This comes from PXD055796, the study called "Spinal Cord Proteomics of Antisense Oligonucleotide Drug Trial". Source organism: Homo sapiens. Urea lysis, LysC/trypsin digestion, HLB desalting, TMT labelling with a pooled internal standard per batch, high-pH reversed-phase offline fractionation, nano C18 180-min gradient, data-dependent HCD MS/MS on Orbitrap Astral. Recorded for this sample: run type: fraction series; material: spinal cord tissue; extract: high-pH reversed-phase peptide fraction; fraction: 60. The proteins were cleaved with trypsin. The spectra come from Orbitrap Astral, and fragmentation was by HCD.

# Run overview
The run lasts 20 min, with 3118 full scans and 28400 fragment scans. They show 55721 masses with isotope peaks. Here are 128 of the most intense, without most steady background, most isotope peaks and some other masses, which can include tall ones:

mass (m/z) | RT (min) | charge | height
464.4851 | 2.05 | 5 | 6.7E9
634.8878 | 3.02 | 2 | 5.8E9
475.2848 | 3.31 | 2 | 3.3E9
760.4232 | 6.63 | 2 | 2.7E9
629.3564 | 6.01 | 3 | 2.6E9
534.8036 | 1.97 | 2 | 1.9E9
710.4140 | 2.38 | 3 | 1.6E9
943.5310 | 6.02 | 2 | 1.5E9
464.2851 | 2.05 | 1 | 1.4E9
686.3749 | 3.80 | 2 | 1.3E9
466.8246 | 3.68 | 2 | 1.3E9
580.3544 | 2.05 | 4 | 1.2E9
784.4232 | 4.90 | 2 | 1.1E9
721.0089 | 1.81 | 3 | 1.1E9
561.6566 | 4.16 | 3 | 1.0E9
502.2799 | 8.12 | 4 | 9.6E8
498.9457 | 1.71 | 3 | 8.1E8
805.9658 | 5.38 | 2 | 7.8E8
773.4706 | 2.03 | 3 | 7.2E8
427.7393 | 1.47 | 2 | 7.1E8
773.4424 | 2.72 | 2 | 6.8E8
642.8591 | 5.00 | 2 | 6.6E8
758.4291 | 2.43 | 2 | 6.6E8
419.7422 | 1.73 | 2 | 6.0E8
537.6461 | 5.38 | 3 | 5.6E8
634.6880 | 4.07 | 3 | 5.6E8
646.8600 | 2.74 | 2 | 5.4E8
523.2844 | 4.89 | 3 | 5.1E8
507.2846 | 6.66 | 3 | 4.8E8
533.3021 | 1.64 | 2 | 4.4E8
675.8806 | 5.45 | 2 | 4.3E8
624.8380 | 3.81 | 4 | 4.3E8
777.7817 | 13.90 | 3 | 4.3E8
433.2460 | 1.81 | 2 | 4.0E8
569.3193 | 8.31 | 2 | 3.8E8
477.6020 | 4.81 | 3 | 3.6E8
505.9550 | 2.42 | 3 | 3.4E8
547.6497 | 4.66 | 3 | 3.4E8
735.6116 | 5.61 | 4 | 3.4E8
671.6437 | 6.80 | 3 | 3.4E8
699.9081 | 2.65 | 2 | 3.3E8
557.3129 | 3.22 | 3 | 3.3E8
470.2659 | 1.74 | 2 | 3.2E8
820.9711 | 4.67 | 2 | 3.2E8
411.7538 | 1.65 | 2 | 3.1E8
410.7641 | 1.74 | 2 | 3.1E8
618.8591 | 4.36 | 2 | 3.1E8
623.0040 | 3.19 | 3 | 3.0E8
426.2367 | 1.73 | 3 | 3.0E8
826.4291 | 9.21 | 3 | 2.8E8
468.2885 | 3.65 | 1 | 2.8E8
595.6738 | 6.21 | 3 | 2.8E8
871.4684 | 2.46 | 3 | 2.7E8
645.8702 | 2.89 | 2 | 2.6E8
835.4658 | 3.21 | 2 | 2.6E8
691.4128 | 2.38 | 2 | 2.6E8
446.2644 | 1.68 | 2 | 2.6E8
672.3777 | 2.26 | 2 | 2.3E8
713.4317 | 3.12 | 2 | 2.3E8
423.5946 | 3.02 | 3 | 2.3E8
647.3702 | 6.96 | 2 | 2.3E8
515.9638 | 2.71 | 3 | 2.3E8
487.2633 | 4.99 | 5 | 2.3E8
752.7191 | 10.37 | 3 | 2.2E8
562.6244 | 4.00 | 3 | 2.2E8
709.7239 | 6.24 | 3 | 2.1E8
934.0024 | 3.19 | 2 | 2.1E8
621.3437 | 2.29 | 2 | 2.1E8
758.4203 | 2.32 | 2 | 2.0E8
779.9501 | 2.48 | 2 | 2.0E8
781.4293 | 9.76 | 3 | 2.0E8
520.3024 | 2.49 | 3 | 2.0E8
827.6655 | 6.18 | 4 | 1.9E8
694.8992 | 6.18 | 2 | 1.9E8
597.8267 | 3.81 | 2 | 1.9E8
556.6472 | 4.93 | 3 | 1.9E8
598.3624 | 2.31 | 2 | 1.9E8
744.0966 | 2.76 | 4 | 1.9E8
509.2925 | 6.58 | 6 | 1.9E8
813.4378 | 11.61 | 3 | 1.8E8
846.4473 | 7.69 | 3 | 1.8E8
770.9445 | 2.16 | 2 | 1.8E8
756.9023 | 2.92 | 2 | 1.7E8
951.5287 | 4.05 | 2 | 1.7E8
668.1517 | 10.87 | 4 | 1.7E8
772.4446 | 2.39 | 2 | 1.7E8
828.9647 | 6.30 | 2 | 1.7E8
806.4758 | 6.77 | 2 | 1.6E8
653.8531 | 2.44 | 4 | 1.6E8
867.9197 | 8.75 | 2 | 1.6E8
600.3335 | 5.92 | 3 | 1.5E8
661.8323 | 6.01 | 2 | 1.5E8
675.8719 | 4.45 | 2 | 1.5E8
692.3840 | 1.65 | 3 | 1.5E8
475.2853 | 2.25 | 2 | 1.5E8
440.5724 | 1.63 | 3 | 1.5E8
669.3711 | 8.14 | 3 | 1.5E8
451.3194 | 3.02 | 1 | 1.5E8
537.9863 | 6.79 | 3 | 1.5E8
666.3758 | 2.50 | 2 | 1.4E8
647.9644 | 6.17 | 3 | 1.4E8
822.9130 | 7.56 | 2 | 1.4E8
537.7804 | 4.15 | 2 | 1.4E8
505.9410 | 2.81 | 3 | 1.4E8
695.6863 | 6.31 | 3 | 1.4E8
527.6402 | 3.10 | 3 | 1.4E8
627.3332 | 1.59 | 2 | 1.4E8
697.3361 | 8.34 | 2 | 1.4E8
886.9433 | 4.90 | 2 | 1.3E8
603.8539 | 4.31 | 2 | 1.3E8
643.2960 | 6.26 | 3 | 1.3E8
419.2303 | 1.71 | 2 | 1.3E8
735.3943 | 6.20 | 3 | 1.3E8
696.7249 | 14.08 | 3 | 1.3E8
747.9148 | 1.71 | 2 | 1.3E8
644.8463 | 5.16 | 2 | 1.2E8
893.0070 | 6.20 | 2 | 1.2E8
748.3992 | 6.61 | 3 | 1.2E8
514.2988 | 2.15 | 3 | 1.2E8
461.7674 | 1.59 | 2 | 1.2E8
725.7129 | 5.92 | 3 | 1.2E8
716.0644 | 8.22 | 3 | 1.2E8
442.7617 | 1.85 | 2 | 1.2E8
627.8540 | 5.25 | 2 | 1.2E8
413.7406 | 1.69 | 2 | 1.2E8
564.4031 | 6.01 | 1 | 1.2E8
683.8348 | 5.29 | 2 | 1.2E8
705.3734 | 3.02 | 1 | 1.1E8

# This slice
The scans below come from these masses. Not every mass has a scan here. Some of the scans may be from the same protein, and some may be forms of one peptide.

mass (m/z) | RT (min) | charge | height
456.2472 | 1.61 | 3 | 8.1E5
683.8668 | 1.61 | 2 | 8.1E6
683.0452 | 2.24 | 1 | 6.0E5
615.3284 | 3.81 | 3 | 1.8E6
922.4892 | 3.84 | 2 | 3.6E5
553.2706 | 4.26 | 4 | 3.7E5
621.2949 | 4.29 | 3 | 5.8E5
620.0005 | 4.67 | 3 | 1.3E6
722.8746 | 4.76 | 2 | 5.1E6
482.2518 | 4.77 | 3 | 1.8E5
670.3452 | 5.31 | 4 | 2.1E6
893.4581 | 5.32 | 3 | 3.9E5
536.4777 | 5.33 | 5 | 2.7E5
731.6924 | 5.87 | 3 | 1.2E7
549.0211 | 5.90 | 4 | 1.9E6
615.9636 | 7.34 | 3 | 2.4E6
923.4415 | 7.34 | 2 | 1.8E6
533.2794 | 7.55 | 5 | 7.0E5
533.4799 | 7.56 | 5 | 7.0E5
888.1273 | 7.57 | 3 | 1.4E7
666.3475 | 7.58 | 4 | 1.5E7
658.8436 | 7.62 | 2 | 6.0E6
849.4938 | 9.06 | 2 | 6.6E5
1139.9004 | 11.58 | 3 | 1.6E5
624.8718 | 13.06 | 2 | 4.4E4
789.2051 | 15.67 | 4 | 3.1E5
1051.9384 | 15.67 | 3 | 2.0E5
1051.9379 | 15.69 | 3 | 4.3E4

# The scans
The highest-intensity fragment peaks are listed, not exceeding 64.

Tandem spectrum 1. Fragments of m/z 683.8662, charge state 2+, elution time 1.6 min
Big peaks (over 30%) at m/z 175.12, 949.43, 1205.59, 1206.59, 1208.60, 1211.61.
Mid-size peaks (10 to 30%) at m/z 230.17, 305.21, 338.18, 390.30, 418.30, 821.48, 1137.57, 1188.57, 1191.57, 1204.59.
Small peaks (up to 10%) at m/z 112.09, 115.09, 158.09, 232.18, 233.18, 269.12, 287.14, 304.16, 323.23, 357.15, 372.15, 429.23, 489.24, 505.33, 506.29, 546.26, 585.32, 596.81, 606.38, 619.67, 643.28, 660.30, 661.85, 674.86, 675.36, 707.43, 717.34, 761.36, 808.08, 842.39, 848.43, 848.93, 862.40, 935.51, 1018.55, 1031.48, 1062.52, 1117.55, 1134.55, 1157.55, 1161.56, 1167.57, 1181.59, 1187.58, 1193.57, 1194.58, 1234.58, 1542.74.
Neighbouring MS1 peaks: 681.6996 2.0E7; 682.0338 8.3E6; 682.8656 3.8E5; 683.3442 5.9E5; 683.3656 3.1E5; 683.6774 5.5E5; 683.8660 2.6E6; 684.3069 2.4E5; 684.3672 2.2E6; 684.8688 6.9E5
Sequences that fit:
  (tmtpro)-ISTTNGGQER	secure
What each peak is: 112.09 = imm. R-NH3, 158.09 = y(1)-NH3, 175.12 = y(1), 287.14 = y(2)-NH3, 304.16 = y(2), 305.21 = tag ion, 357.15 = internal NGGQ, 372.15 = internal GGQE, 390.30 = a(1), 418.30 = b(1), 489.24 = y(4), 505.33 = b(2), 546.26 = y(5), 606.38 = b(3), 643.28 = y(6)-NH3, 660.30 = y(6), 674.86 = prec-H2O++, 675.36 = prec-NH3++, 707.43 = b(4), 761.36 = y(7), 821.48 = b(5), 862.40 = y(8), 935.51 = b(7), 949.43 = y(9)

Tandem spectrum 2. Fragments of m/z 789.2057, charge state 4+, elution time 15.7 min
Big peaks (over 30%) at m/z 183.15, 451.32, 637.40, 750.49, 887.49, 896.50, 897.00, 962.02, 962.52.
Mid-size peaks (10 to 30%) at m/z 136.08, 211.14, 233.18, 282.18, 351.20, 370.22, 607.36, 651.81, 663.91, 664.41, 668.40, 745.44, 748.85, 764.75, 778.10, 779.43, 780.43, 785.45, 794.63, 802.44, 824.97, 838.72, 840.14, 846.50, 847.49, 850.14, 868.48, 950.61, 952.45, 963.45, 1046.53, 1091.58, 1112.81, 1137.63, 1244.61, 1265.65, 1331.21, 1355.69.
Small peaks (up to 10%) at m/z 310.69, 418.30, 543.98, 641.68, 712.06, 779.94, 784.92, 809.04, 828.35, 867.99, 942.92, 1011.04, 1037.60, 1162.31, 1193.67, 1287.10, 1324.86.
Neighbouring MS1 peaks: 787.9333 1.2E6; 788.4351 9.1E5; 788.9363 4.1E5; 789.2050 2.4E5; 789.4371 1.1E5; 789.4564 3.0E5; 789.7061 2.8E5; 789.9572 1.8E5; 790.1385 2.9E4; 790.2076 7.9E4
Sequences that fit:
  (tmtpro)-AASVRPVLDIYSASGMPLASLLWK(tmtpro)	probable
What each peak is: 136.08 = imm. Y, 183.15 = internal PL-CO, 211.14 = internal PL, 282.18 = internal PLA, 310.69 = y(2)-NH3++, 451.32 = y(1), 607.36 = b(9)++, 637.40 = y(2), 663.91 = b(10)++, 664.41 = b(10)++ 13C, 745.44 = b(11)++, 750.49 = y(3), 779.94 = b(12)-H2O++, 780.43 = b(12)-NH3++, 867.99 = b(14)++, 887.49 = b(15)-H2O++, 896.50 = b(15)++, 897.00 = b(15)++ 13C, 950.61 = y(5), 962.02 = b(16)++, 962.52 = y(15)-NH3++, 1137.63 = b(20)-NH3++, 1193.67 = b(21)-H2O++

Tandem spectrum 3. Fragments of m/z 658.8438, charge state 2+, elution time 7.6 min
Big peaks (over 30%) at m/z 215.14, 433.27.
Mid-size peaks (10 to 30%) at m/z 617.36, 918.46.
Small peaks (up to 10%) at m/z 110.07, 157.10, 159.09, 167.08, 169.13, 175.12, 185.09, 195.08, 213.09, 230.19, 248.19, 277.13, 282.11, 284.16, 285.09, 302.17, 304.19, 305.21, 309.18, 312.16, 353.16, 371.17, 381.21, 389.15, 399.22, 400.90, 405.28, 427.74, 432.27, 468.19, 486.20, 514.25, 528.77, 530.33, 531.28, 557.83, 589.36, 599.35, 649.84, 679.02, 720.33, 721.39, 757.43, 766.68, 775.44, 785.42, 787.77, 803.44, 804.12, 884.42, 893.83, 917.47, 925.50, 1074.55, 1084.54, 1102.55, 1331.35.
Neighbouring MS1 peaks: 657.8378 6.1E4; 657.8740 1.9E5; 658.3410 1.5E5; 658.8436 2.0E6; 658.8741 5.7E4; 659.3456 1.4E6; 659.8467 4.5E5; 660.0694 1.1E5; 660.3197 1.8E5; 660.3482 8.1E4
Sequences that fit:
  (tmtpro)-QPSWDPSPV	secure
What each peak is: 157.10 = internal PS-CO, 159.09 = imm. W, 167.08 = internal PS-H2O, 185.09 = internal PS, 213.09 = internal DP, 215.14 = y(2), 284.16 = y(3)-H2O, 302.17 = y(3), 305.21 = tag ion, 353.16 = internal PSW-H2O, 371.17 = internal PSW, 381.21 = y(4)-H2O, 389.15 = internal SWD, 399.22 = y(4), 405.28 = a(1), 433.27 = b(1), 486.20 = internal PSWD, 514.25 = y(5), 530.33 = b(2), 589.36 = a(3), 599.35 = b(3)-H2O, 617.36 = b(3), 649.84 = prec-H2O++, 775.44 = a(4), 785.42 = b(4)-H2O, 803.44 = b(4), 884.42 = y(8), 918.46 = b(5), 1074.55 = a(7), 1084.54 = b(7)-H2O, 1102.55 = b(7)

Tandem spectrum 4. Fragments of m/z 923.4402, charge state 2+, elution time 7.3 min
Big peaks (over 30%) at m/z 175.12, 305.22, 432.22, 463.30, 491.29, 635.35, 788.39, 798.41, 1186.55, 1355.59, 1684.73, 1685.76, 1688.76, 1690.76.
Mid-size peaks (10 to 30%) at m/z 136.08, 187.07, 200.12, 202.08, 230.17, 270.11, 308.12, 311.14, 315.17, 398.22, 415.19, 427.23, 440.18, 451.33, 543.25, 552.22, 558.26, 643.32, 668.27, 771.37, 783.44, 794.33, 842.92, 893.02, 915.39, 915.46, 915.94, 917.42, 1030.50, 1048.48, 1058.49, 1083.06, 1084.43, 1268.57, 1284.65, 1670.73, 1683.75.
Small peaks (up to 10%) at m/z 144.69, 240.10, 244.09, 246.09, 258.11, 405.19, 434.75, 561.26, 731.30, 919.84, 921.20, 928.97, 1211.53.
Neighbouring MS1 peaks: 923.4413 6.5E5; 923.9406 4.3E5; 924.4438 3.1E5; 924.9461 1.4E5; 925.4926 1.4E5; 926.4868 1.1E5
Sequences that fit:
  (tmtpro)-WSGYMEGAVEAGER	secure
What each peak is: 136.08 = imm. Y, 175.12 = y(1), 187.07 = internal EG, 240.10 = internal EGA-H2O, 258.11 = internal EGA, 308.12 = internal SGY, 415.19 = y(4)-NH3, 432.22 = y(4), 463.30 = a(1), 491.29 = b(1), 543.25 = y(5)-H2O, 561.26 = y(5), 635.35 = b(3), 788.39 = y(8), 798.41 = b(4), 917.42 = y(9), 1030.50 = a(6), 1048.48 = y(10), 1058.49 = b(6), 1186.55 = b(8), 1211.53 = y(11), 1268.57 = y(12), 1355.59 = y(13)

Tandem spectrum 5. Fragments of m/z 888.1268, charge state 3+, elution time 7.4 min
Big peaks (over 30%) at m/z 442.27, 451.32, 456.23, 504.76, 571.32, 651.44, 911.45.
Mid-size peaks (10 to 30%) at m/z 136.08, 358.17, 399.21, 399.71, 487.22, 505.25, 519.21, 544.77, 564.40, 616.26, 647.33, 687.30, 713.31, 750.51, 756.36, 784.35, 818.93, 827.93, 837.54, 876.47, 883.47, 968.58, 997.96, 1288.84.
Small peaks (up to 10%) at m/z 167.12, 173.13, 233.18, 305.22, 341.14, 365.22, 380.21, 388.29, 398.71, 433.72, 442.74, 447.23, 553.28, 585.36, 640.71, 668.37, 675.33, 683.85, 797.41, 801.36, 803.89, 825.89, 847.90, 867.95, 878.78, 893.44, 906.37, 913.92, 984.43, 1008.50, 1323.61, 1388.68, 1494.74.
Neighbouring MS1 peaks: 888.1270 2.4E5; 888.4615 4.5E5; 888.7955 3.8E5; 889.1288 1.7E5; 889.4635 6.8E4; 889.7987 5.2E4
Sequences that fit:
  (tmtpro)-HEPENPPPYEEAMSVSLK(tmtpro)	secure
What each peak is: 136.08 = imm. Y, 341.14 = internal PEN, 358.17 = internal PPY, 399.21 = b(4)++, 442.27 = b(1), 447.23 = b(5)-H2O++, 451.32 = y(1), 456.23 = b(5)++, 487.22 = internal PPYE, 504.76 = b(6)++, 519.21 = internal PYEE, 544.77 = b(7)-NH3++, 553.28 = b(7)++, 564.40 = y(2), 571.32 = b(2), 616.26 = internal PPYEE, 651.44 = y(3), 668.37 = b(3), 687.30 = internal PPYEEA, 713.31 = internal PPPYEE, 750.51 = y(4), 797.41 = b(4), 818.93 = y(12)-H2O++, 827.93 = y(12)++, 837.54 = y(5), 847.90 = b(12)++, 867.95 = y(13)-NH3++, 876.47 = y(13)++, 893.44 = b(5)-H2O, 911.45 = b(5), 968.58 = y(6), 997.96 = b(15)-NH3++, 1008.50 = b(6)

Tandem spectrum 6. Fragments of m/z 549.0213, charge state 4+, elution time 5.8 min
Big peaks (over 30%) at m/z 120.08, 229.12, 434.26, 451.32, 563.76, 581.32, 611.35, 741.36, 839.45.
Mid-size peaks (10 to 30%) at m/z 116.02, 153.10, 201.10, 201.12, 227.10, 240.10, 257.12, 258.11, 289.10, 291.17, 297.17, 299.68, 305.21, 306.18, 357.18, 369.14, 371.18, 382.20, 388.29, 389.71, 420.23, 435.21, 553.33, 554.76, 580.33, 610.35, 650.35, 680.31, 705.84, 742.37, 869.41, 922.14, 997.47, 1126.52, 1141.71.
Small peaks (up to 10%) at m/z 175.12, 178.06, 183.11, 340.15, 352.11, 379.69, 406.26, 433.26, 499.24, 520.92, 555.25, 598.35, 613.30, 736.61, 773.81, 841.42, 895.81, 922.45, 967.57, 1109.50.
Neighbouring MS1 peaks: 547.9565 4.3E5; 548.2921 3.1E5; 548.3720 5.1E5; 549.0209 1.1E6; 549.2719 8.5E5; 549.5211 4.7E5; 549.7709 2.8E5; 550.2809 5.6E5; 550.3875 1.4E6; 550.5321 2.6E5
Sequences that fit:
  (tmtpro)-EFC(cam)QQEVEPMC(cam)K(tmtpro)	secure
What each peak is: 120.08 = imm. F, 201.12 = internal EV-CO, 227.10 = internal EP, 229.12 = internal EV, 240.10 = internal QE-H2O, 257.12 = internal QQ, 258.11 = internal QE, 289.10 = internal C(cam)Q, 305.21 = tag ion, 306.18 = y(2)++, 357.18 = internal QEV, 406.26 = a(1), 420.23 = y(4)++, 434.26 = b(1), 451.32 = y(1), 553.33 = a(2), 581.32 = b(2), 611.35 = y(2), 741.36 = b(3), 839.45 = y(4), 841.42 = a(4), 869.41 = b(4), 997.47 = b(5), 1109.50 = b(6)-NH3, 1126.52 = b(6)

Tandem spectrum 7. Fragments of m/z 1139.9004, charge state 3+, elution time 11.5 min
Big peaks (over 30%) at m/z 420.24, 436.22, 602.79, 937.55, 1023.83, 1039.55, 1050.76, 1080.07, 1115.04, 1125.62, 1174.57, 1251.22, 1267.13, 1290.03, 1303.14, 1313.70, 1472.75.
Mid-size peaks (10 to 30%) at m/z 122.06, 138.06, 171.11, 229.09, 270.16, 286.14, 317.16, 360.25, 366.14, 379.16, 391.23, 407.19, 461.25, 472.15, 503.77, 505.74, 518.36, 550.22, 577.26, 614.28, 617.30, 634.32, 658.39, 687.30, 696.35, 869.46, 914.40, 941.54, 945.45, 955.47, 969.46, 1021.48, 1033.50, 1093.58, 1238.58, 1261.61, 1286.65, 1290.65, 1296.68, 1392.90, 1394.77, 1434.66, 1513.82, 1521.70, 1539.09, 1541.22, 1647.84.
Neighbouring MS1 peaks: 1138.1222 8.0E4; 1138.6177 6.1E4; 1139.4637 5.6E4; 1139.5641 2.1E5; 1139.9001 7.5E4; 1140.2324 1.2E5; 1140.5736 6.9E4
Sequences that fit:
  (tmtpro)-DPSSNDINGGMEPTPSTVSTPSPSADLLGLR picked at isotope +1	probable
What each peak is: 420.24 = b(1), 941.54 = y(9), 1033.50 = b(7), 1125.62 = y(11), 1261.61 = b(10), 1296.68 = y(13)-NH3, 1313.70 = y(13), 1394.77 = y(14)-H2O, 1513.82 = y(15), 1521.70 = b(12)

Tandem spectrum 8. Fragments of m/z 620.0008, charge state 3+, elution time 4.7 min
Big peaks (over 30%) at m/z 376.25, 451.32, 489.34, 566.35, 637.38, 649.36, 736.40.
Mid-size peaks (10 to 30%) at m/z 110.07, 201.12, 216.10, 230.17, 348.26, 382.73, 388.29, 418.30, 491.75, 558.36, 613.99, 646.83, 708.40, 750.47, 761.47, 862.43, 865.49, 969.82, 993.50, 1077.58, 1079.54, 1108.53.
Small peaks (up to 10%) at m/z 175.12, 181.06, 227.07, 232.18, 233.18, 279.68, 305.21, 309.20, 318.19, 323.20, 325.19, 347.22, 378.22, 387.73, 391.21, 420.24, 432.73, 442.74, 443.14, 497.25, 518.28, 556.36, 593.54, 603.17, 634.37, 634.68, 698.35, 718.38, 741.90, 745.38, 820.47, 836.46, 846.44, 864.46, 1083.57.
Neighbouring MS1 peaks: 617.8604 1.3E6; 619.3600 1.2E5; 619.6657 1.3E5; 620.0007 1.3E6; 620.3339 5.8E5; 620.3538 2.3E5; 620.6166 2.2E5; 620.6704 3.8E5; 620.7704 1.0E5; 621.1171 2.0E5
Sequences that fit:
  (tmtpro)-ALC(cam)SQEDIADK(tmtpro)	secure
What each peak is: 216.10 = internal SQ, 305.21 = tag ion, 348.26 = a(1), 376.25 = b(1), 451.32 = y(1), 489.34 = b(2), 566.35 = y(2), 613.99 = prec-H2O+++, 637.38 = y(3), 649.36 = b(3), 708.40 = a(4), 718.38 = b(4)-H2O, 736.40 = b(4), 750.47 = y(4), 836.46 = a(5), 846.44 = b(5)-H2O, 864.46 = b(5), 865.49 = y(5), 993.50 = b(6), 1108.53 = b(7)

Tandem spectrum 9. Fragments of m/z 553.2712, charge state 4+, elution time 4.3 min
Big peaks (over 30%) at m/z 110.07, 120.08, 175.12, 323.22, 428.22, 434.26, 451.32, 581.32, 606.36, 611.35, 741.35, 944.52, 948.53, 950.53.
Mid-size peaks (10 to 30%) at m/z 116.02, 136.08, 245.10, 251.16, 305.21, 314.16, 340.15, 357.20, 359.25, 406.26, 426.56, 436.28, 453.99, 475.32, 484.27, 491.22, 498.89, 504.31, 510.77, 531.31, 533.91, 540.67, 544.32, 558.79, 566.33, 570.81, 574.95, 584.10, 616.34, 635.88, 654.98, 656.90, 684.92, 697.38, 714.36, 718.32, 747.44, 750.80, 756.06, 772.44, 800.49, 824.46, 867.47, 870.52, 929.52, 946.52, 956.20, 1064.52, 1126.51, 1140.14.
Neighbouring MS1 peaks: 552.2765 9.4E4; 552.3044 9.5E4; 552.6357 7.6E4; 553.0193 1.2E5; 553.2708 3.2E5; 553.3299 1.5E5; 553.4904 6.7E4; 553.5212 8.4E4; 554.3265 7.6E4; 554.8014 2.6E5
Sequences that fit:
  (tmtpro)-EFC(cam)QQEVEPM(ox)C(cam)K(tmtpro) picked at isotope +1	probable
  (tmtpro)-EFC(cam)QQEVEP(ox)MC(cam)K(tmtpro) picked at isotope +1	outside chance
What each peak is (first sequence): 120.08 = imm. F, 305.21 = tag ion, 406.26 = a(1), 428.22 = y(4)++, 434.26 = b(1), 451.32 = y(1), 581.32 = b(2), 611.35 = y(2), 741.35 = b(3), 1126.51 = b(6)

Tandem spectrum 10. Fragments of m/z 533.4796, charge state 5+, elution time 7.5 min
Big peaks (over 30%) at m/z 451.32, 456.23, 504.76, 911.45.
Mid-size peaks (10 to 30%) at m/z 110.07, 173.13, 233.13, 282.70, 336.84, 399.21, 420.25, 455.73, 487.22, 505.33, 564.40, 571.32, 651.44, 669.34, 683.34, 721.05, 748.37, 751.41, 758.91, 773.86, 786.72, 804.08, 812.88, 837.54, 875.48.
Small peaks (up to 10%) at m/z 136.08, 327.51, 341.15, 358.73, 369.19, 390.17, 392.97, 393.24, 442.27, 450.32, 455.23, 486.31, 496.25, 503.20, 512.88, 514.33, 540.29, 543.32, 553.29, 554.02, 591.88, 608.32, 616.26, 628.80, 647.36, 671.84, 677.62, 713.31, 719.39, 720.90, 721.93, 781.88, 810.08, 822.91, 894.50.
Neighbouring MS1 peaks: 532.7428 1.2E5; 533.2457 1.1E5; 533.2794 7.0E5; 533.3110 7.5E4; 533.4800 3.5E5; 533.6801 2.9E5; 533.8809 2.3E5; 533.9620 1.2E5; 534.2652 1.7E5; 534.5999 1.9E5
Sequences that fit:
  (tmtpro)-HEPENPPPYEEAMSVSLK(tmtpro) picked at isotope +1	secure
What each peak is: 110.07 = imm. H, 136.08 = imm. Y, 282.70 = y(2)++, 341.15 = internal PEN, 390.17 = internal PYE, 399.21 = b(4)++, 442.27 = b(1), 451.32 = y(1), 455.23 = internal PPPY, 456.23 = b(5)++, 487.22 = internal PPYE, 496.25 = b(6)-NH3++, 504.76 = b(6)++, 543.32 = a(2), 553.29 = b(7)++, 564.40 = y(2), 571.32 = b(2), 651.44 = y(3), 683.34 = b(9)++, 713.31 = internal PPPYEE, 837.54 = y(5), 911.45 = b(5)

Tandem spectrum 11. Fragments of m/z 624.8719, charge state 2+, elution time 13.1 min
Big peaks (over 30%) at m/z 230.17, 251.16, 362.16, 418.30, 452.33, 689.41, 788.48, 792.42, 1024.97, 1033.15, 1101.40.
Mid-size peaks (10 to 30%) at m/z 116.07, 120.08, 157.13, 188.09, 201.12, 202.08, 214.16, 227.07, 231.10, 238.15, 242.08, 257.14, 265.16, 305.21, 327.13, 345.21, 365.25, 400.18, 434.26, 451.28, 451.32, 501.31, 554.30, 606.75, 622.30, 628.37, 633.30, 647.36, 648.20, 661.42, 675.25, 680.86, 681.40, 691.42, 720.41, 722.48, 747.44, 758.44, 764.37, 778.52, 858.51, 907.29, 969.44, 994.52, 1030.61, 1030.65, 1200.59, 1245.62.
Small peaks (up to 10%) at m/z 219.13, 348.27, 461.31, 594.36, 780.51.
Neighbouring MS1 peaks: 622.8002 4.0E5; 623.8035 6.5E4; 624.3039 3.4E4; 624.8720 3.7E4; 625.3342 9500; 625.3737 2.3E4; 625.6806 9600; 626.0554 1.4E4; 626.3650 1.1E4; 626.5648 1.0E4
Sequences that fit:
  (tmtpro)-EIAAVIETV	uncertain
What each peak is: 201.12 = y(2)-H2O, 219.13 = y(2), 305.21 = tag ion, 434.26 = b(1), 689.41 = b(4), 788.48 = b(5), 1030.61 = b(7)

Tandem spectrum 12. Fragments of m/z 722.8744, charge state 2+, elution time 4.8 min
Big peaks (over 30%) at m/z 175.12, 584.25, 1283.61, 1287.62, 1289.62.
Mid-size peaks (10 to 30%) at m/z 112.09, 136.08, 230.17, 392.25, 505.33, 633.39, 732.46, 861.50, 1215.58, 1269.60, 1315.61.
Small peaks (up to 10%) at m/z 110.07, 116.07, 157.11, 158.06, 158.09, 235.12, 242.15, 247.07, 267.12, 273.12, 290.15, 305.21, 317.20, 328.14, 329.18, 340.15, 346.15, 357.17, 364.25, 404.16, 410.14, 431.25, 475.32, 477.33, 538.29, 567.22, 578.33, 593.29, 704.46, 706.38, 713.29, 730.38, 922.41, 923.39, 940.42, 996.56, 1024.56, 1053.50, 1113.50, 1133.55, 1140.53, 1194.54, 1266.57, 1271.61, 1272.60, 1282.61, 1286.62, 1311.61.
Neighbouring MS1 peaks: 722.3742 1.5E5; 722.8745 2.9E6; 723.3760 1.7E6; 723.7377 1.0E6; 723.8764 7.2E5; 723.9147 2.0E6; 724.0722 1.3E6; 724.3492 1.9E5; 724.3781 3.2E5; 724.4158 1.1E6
Sequences that fit:
  (tmtpro)-SIQVEYMDR	secure
What each peak is: 112.09 = imm. R-NH3, 136.08 = imm. Y, 157.11 = y(1)-H2O, 158.09 = y(1)-NH3, 175.12 = y(1), 242.15 = internal IQ, 247.07 = internal MD, 273.12 = y(2)-NH3, 290.15 = y(2), 305.21 = tag ion, 357.17 = internal QVE, 364.25 = a(1), 392.25 = b(1), 404.16 = y(3)-NH3, 410.14 = internal YMD, 477.33 = a(2), 505.33 = b(2), 567.22 = y(4)-NH3, 584.25 = y(4), 633.39 = b(3), 704.46 = a(4), 713.29 = y(5), 732.46 = b(4), 861.50 = b(5), 922.41 = y(7)-H2O, 923.39 = y(7)-NH3, 940.42 = y(7), 996.56 = a(6), 1024.56 = b(6), 1053.50 = y(8)

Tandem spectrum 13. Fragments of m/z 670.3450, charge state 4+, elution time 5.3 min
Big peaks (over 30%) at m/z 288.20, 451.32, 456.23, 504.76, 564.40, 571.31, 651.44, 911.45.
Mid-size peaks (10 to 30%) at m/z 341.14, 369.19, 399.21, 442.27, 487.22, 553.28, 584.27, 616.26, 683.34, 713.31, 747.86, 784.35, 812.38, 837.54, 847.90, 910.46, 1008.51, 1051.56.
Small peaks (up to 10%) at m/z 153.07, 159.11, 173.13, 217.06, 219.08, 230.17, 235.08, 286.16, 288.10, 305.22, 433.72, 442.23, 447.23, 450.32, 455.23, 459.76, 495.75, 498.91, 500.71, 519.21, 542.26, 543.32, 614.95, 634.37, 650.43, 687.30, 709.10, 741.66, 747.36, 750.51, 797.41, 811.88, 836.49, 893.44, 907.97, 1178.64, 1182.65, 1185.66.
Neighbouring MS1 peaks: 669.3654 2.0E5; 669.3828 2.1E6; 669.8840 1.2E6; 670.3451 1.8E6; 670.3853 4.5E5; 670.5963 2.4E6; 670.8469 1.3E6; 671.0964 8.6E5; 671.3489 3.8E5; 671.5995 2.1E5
Compared with scan 5, the neutral mass is about 15.99 Da heavier. Shared peaks include scan 5's b(6), b(6)++, b(7)++, b(12)++, y(1), y(2), y(3) and y(5).
Sequences that fit:
  (tmtpro)-HEPENPPPYEEAM(ox)SVSLK(tmtpro)	secure
What each peak is: 217.06 = internal M(ox)S-H2O, 219.08 = internal AM(ox), 235.08 = internal M(ox)S, 286.16 = b(2)++, 305.22 = tag ion, 341.14 = internal PEN, 399.21 = b(4)++, 442.27 = b(1), 447.23 = b(5)-H2O++, 451.32 = y(1), 455.23 = internal PPPY, 456.23 = b(5)++, 487.22 = internal PPYE, 495.75 = b(6)-H2O++, 504.76 = b(6)++, 519.21 = internal PYEE, 543.32 = a(2), 553.28 = b(7)++, 564.40 = y(2), 571.31 = b(2), 584.27 = internal PPPYE, 616.26 = internal PPYEE, 651.44 = y(3), 683.34 = b(9)++, 687.30 = internal PPYEEA, 713.31 = internal PPPYEE, 747.86 = b(10)++, 797.41 = b(4), 812.38 = b(11)++, 837.54 = y(5), 847.90 = b(12)++, 893.44 = b(5)-H2O, 911.45 = b(5), 1008.51 = b(6)

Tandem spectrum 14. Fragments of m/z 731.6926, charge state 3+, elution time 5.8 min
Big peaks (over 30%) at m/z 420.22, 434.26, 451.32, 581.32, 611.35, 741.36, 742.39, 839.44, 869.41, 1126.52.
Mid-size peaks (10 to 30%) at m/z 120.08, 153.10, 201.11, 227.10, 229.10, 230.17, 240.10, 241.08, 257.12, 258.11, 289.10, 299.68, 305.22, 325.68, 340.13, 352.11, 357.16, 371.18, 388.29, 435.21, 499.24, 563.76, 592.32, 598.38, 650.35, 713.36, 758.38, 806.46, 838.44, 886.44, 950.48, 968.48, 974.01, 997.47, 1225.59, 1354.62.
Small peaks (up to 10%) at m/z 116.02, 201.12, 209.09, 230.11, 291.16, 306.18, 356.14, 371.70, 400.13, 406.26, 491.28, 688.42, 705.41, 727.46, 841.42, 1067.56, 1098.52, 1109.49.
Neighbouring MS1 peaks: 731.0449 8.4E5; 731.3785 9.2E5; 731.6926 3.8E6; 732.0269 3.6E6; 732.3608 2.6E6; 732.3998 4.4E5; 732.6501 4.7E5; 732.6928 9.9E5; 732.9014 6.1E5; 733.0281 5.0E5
The same neutral mass as scan 6, in a different charge state and at about the same time. The peaks in common include that scan's b(4), b(5), b(6), y(1), y(2), y(2)++, y(4) and y(4)++.
Sequences that fit:
  (tmtpro)-EFC(cam)QQEVEPMC(cam)K(tmtpro)	secure
What each peak is: 120.08 = imm. F, 201.11 = internal PM-CO, 209.09 = internal EP-H2O, 227.10 = internal EP, 229.10 = internal PM, 230.11 = internal QE-CO, 240.10 = internal QE-H2O, 257.12 = internal QQ, 258.11 = internal QE, 289.10 = internal C(cam)Q, 305.22 = tag ion, 306.18 = y(2)++, 371.70 = y(3)++, 406.26 = a(1), 420.22 = y(4)++, 434.26 = b(1), 451.32 = y(1), 581.32 = b(2), 611.35 = y(2), 713.36 = a(3), 741.36 = b(3), 742.39 = y(3), 839.44 = y(4), 841.42 = a(4), 869.41 = b(4), 950.48 = y(5)-H2O, 968.48 = y(5), 997.47 = b(5), 1067.56 = y(6), 1098.52 = a(6), 1109.49 = b(6)-NH3, 1126.52 = b(6), 1225.59 = b(7), 1354.62 = b(8)

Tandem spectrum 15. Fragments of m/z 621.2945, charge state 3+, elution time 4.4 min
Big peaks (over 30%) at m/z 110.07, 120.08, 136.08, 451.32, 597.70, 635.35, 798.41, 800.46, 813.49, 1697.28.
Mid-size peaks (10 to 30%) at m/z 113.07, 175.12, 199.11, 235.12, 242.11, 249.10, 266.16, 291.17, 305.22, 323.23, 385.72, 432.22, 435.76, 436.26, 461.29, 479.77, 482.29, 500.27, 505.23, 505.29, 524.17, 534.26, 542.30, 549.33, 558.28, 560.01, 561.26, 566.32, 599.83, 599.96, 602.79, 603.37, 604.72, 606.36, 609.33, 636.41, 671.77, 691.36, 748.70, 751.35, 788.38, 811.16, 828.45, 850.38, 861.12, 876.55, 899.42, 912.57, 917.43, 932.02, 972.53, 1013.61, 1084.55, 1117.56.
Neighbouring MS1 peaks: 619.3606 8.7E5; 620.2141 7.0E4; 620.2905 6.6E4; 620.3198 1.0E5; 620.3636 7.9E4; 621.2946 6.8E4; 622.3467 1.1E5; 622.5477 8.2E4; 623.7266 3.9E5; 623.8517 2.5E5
Compared with scan 4, the neutral mass is about 16.00 Da heavier. Shared peaks include that scan's b(3), b(4), y(1), y(4), y(5), y(8) and y(9).
Sequences that fit:
  (tmtpro)-WSGYM(ox)EGAVEAGER	secure
What each peak is: 136.08 = imm. Y, 175.12 = y(1), 432.22 = y(4), 561.26 = y(5), 599.96 = prec-CH4SO+++, 635.35 = b(3), 788.38 = y(8), 798.41 = b(4), 899.42 = y(9)-H2O, 917.43 = y(9)

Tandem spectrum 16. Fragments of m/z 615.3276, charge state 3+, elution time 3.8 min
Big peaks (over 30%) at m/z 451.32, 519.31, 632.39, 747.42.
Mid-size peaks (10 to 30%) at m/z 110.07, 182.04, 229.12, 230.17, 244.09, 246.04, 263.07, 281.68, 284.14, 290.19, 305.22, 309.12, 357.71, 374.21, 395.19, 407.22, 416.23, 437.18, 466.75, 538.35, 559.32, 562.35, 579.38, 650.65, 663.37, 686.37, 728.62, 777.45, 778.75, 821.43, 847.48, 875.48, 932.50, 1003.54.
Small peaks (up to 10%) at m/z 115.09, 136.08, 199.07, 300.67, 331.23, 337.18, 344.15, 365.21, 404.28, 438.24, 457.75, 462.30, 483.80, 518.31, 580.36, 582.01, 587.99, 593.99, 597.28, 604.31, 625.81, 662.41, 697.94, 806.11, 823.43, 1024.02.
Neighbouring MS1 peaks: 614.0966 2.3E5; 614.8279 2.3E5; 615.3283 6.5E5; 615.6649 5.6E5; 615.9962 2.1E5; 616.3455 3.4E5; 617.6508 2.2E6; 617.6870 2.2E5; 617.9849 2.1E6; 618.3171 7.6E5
Sequences that fit:
  (tmtpro)-VDIDQGADM(ox)QK(tmtpro)	secure
What each peak is: 229.12 = internal DI, 244.09 = internal DQ, 263.07 = internal DM(ox), 281.68 = y(2)-NH3++, 290.19 = y(2)++, 305.22 = tag ion, 344.15 = internal DID, 404.28 = b(1), 451.32 = y(1), 519.31 = b(2), 562.35 = y(2)-NH3, 579.38 = y(2), 593.99 = prec-CH4SO+++, 632.39 = b(3), 662.41 = y(3)-CH4SO, 747.42 = b(4), 777.45 = y(4)-CH4SO, 823.43 = y(4)-H2O, 847.48 = a(5), 875.48 = b(5), 932.50 = b(6), 1003.54 = b(7)

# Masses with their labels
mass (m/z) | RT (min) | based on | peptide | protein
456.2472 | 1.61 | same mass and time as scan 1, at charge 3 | (tmtpro)-ISTTNGGQER | MAOB
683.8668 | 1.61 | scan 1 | (tmtpro)-ISTTNGGQER | MAOB
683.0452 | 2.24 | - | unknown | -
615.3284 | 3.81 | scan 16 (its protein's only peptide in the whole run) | (tmtpro)-VDIDQGADM(ox)QK(tmtpro) | ITGA7 (rests on one peptide)
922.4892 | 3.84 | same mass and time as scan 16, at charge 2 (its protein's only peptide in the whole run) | (tmtpro)-VDIDQGADM(ox)QK(tmtpro) | ITGA7 (rests on one peptide)
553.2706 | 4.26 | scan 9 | (tmtpro)-EFC(cam)QQEVEPM(ox)C(cam)K(tmtpro) picked at isotope +1 (site uncertain) | OTUB1
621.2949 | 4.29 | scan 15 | (tmtpro)-WSGYM(ox)EGAVEAGER | MAOB (or a close relative)
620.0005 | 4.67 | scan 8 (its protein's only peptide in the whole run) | (tmtpro)-ALC(cam)SQEDIADK(tmtpro) | FARSB (rests on one peptide)
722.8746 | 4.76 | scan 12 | (tmtpro)-SIQVEYMDR | OTUB1
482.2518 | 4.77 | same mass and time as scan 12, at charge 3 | (tmtpro)-SIQVEYMDR | OTUB1
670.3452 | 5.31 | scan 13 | (tmtpro)-HEPENPPPYEEAM(ox)SVSLK(tmtpro) | RTN4
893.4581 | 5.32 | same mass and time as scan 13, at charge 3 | (tmtpro)-HEPENPPPYEEAM(ox)SVSLK(tmtpro) | RTN4
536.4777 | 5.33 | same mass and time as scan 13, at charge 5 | (tmtpro)-HEPENPPPYEEAM(ox)SVSLK(tmtpro) | RTN4
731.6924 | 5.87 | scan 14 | (tmtpro)-EFC(cam)QQEVEPMC(cam)K(tmtpro) | OTUB1
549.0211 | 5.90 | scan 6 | (tmtpro)-EFC(cam)QQEVEPMC(cam)K(tmtpro) | OTUB1
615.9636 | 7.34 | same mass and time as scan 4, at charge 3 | (tmtpro)-WSGYMEGAVEAGER | MAOB (or a close relative)
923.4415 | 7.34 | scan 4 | (tmtpro)-WSGYMEGAVEAGER | MAOB (or a close relative)
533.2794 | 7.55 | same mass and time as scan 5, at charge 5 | (tmtpro)-HEPENPPPYEEAMSVSLK(tmtpro) | RTN4
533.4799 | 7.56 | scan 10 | (tmtpro)-HEPENPPPYEEAMSVSLK(tmtpro) picked at isotope +1 | RTN4
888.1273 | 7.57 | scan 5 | (tmtpro)-HEPENPPPYEEAMSVSLK(tmtpro) | RTN4
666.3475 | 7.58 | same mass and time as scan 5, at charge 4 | (tmtpro)-HEPENPPPYEEAMSVSLK(tmtpro) | RTN4
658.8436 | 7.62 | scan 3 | (tmtpro)-QPSWDPSPV | RTN4
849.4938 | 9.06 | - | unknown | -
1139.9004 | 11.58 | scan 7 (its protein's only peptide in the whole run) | (tmtpro)-DPSSNDINGGMEPTPSTVSTPSPSADLLGLR picked at isotope +1 | AP2A1 (rests on one peptide)
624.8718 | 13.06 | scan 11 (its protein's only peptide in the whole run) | (tmtpro)-EIAAVIETV (only a guess) | COMMD6, if the peptide is right (rests on one peptide)
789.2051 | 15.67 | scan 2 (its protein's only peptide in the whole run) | (tmtpro)-AASVRPVLDIYSASGMPLASLLWK(tmtpro) | VPS16 (rests on one peptide)
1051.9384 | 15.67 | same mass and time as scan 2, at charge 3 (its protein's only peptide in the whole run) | (tmtpro)-AASVRPVLDIYSASGMPLASLLWK(tmtpro) | VPS16 (rests on one peptide)
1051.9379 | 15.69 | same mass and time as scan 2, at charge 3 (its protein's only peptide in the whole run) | (tmtpro)-AASVRPVLDIYSASGMPLASLLWK(tmtpro) | VPS16 (rests on one peptide)

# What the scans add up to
- Scans 1, 4 and 15: 2 peptides of Amine oxidase [flavin-containing] B (MAOB, P27338). These scans cover residues 199-208 and 432-445 of its 520 residues. 1 of the peptides could also come from a close relative.
- Scans 3, 5, 10 and 13: 2 peptides of Reticulon-4 (RTN4, Q9NQC3). These scans cover residues 105-113 and 651-668 of its 1192 residues.
- Scans 6, 9, 12 and 14: 2 peptides of Ubiquitin thioesterase OTUB1 (OTUB1, Q96FW1). These scans cover residues 202-213 and 230-238 of its 271 residues.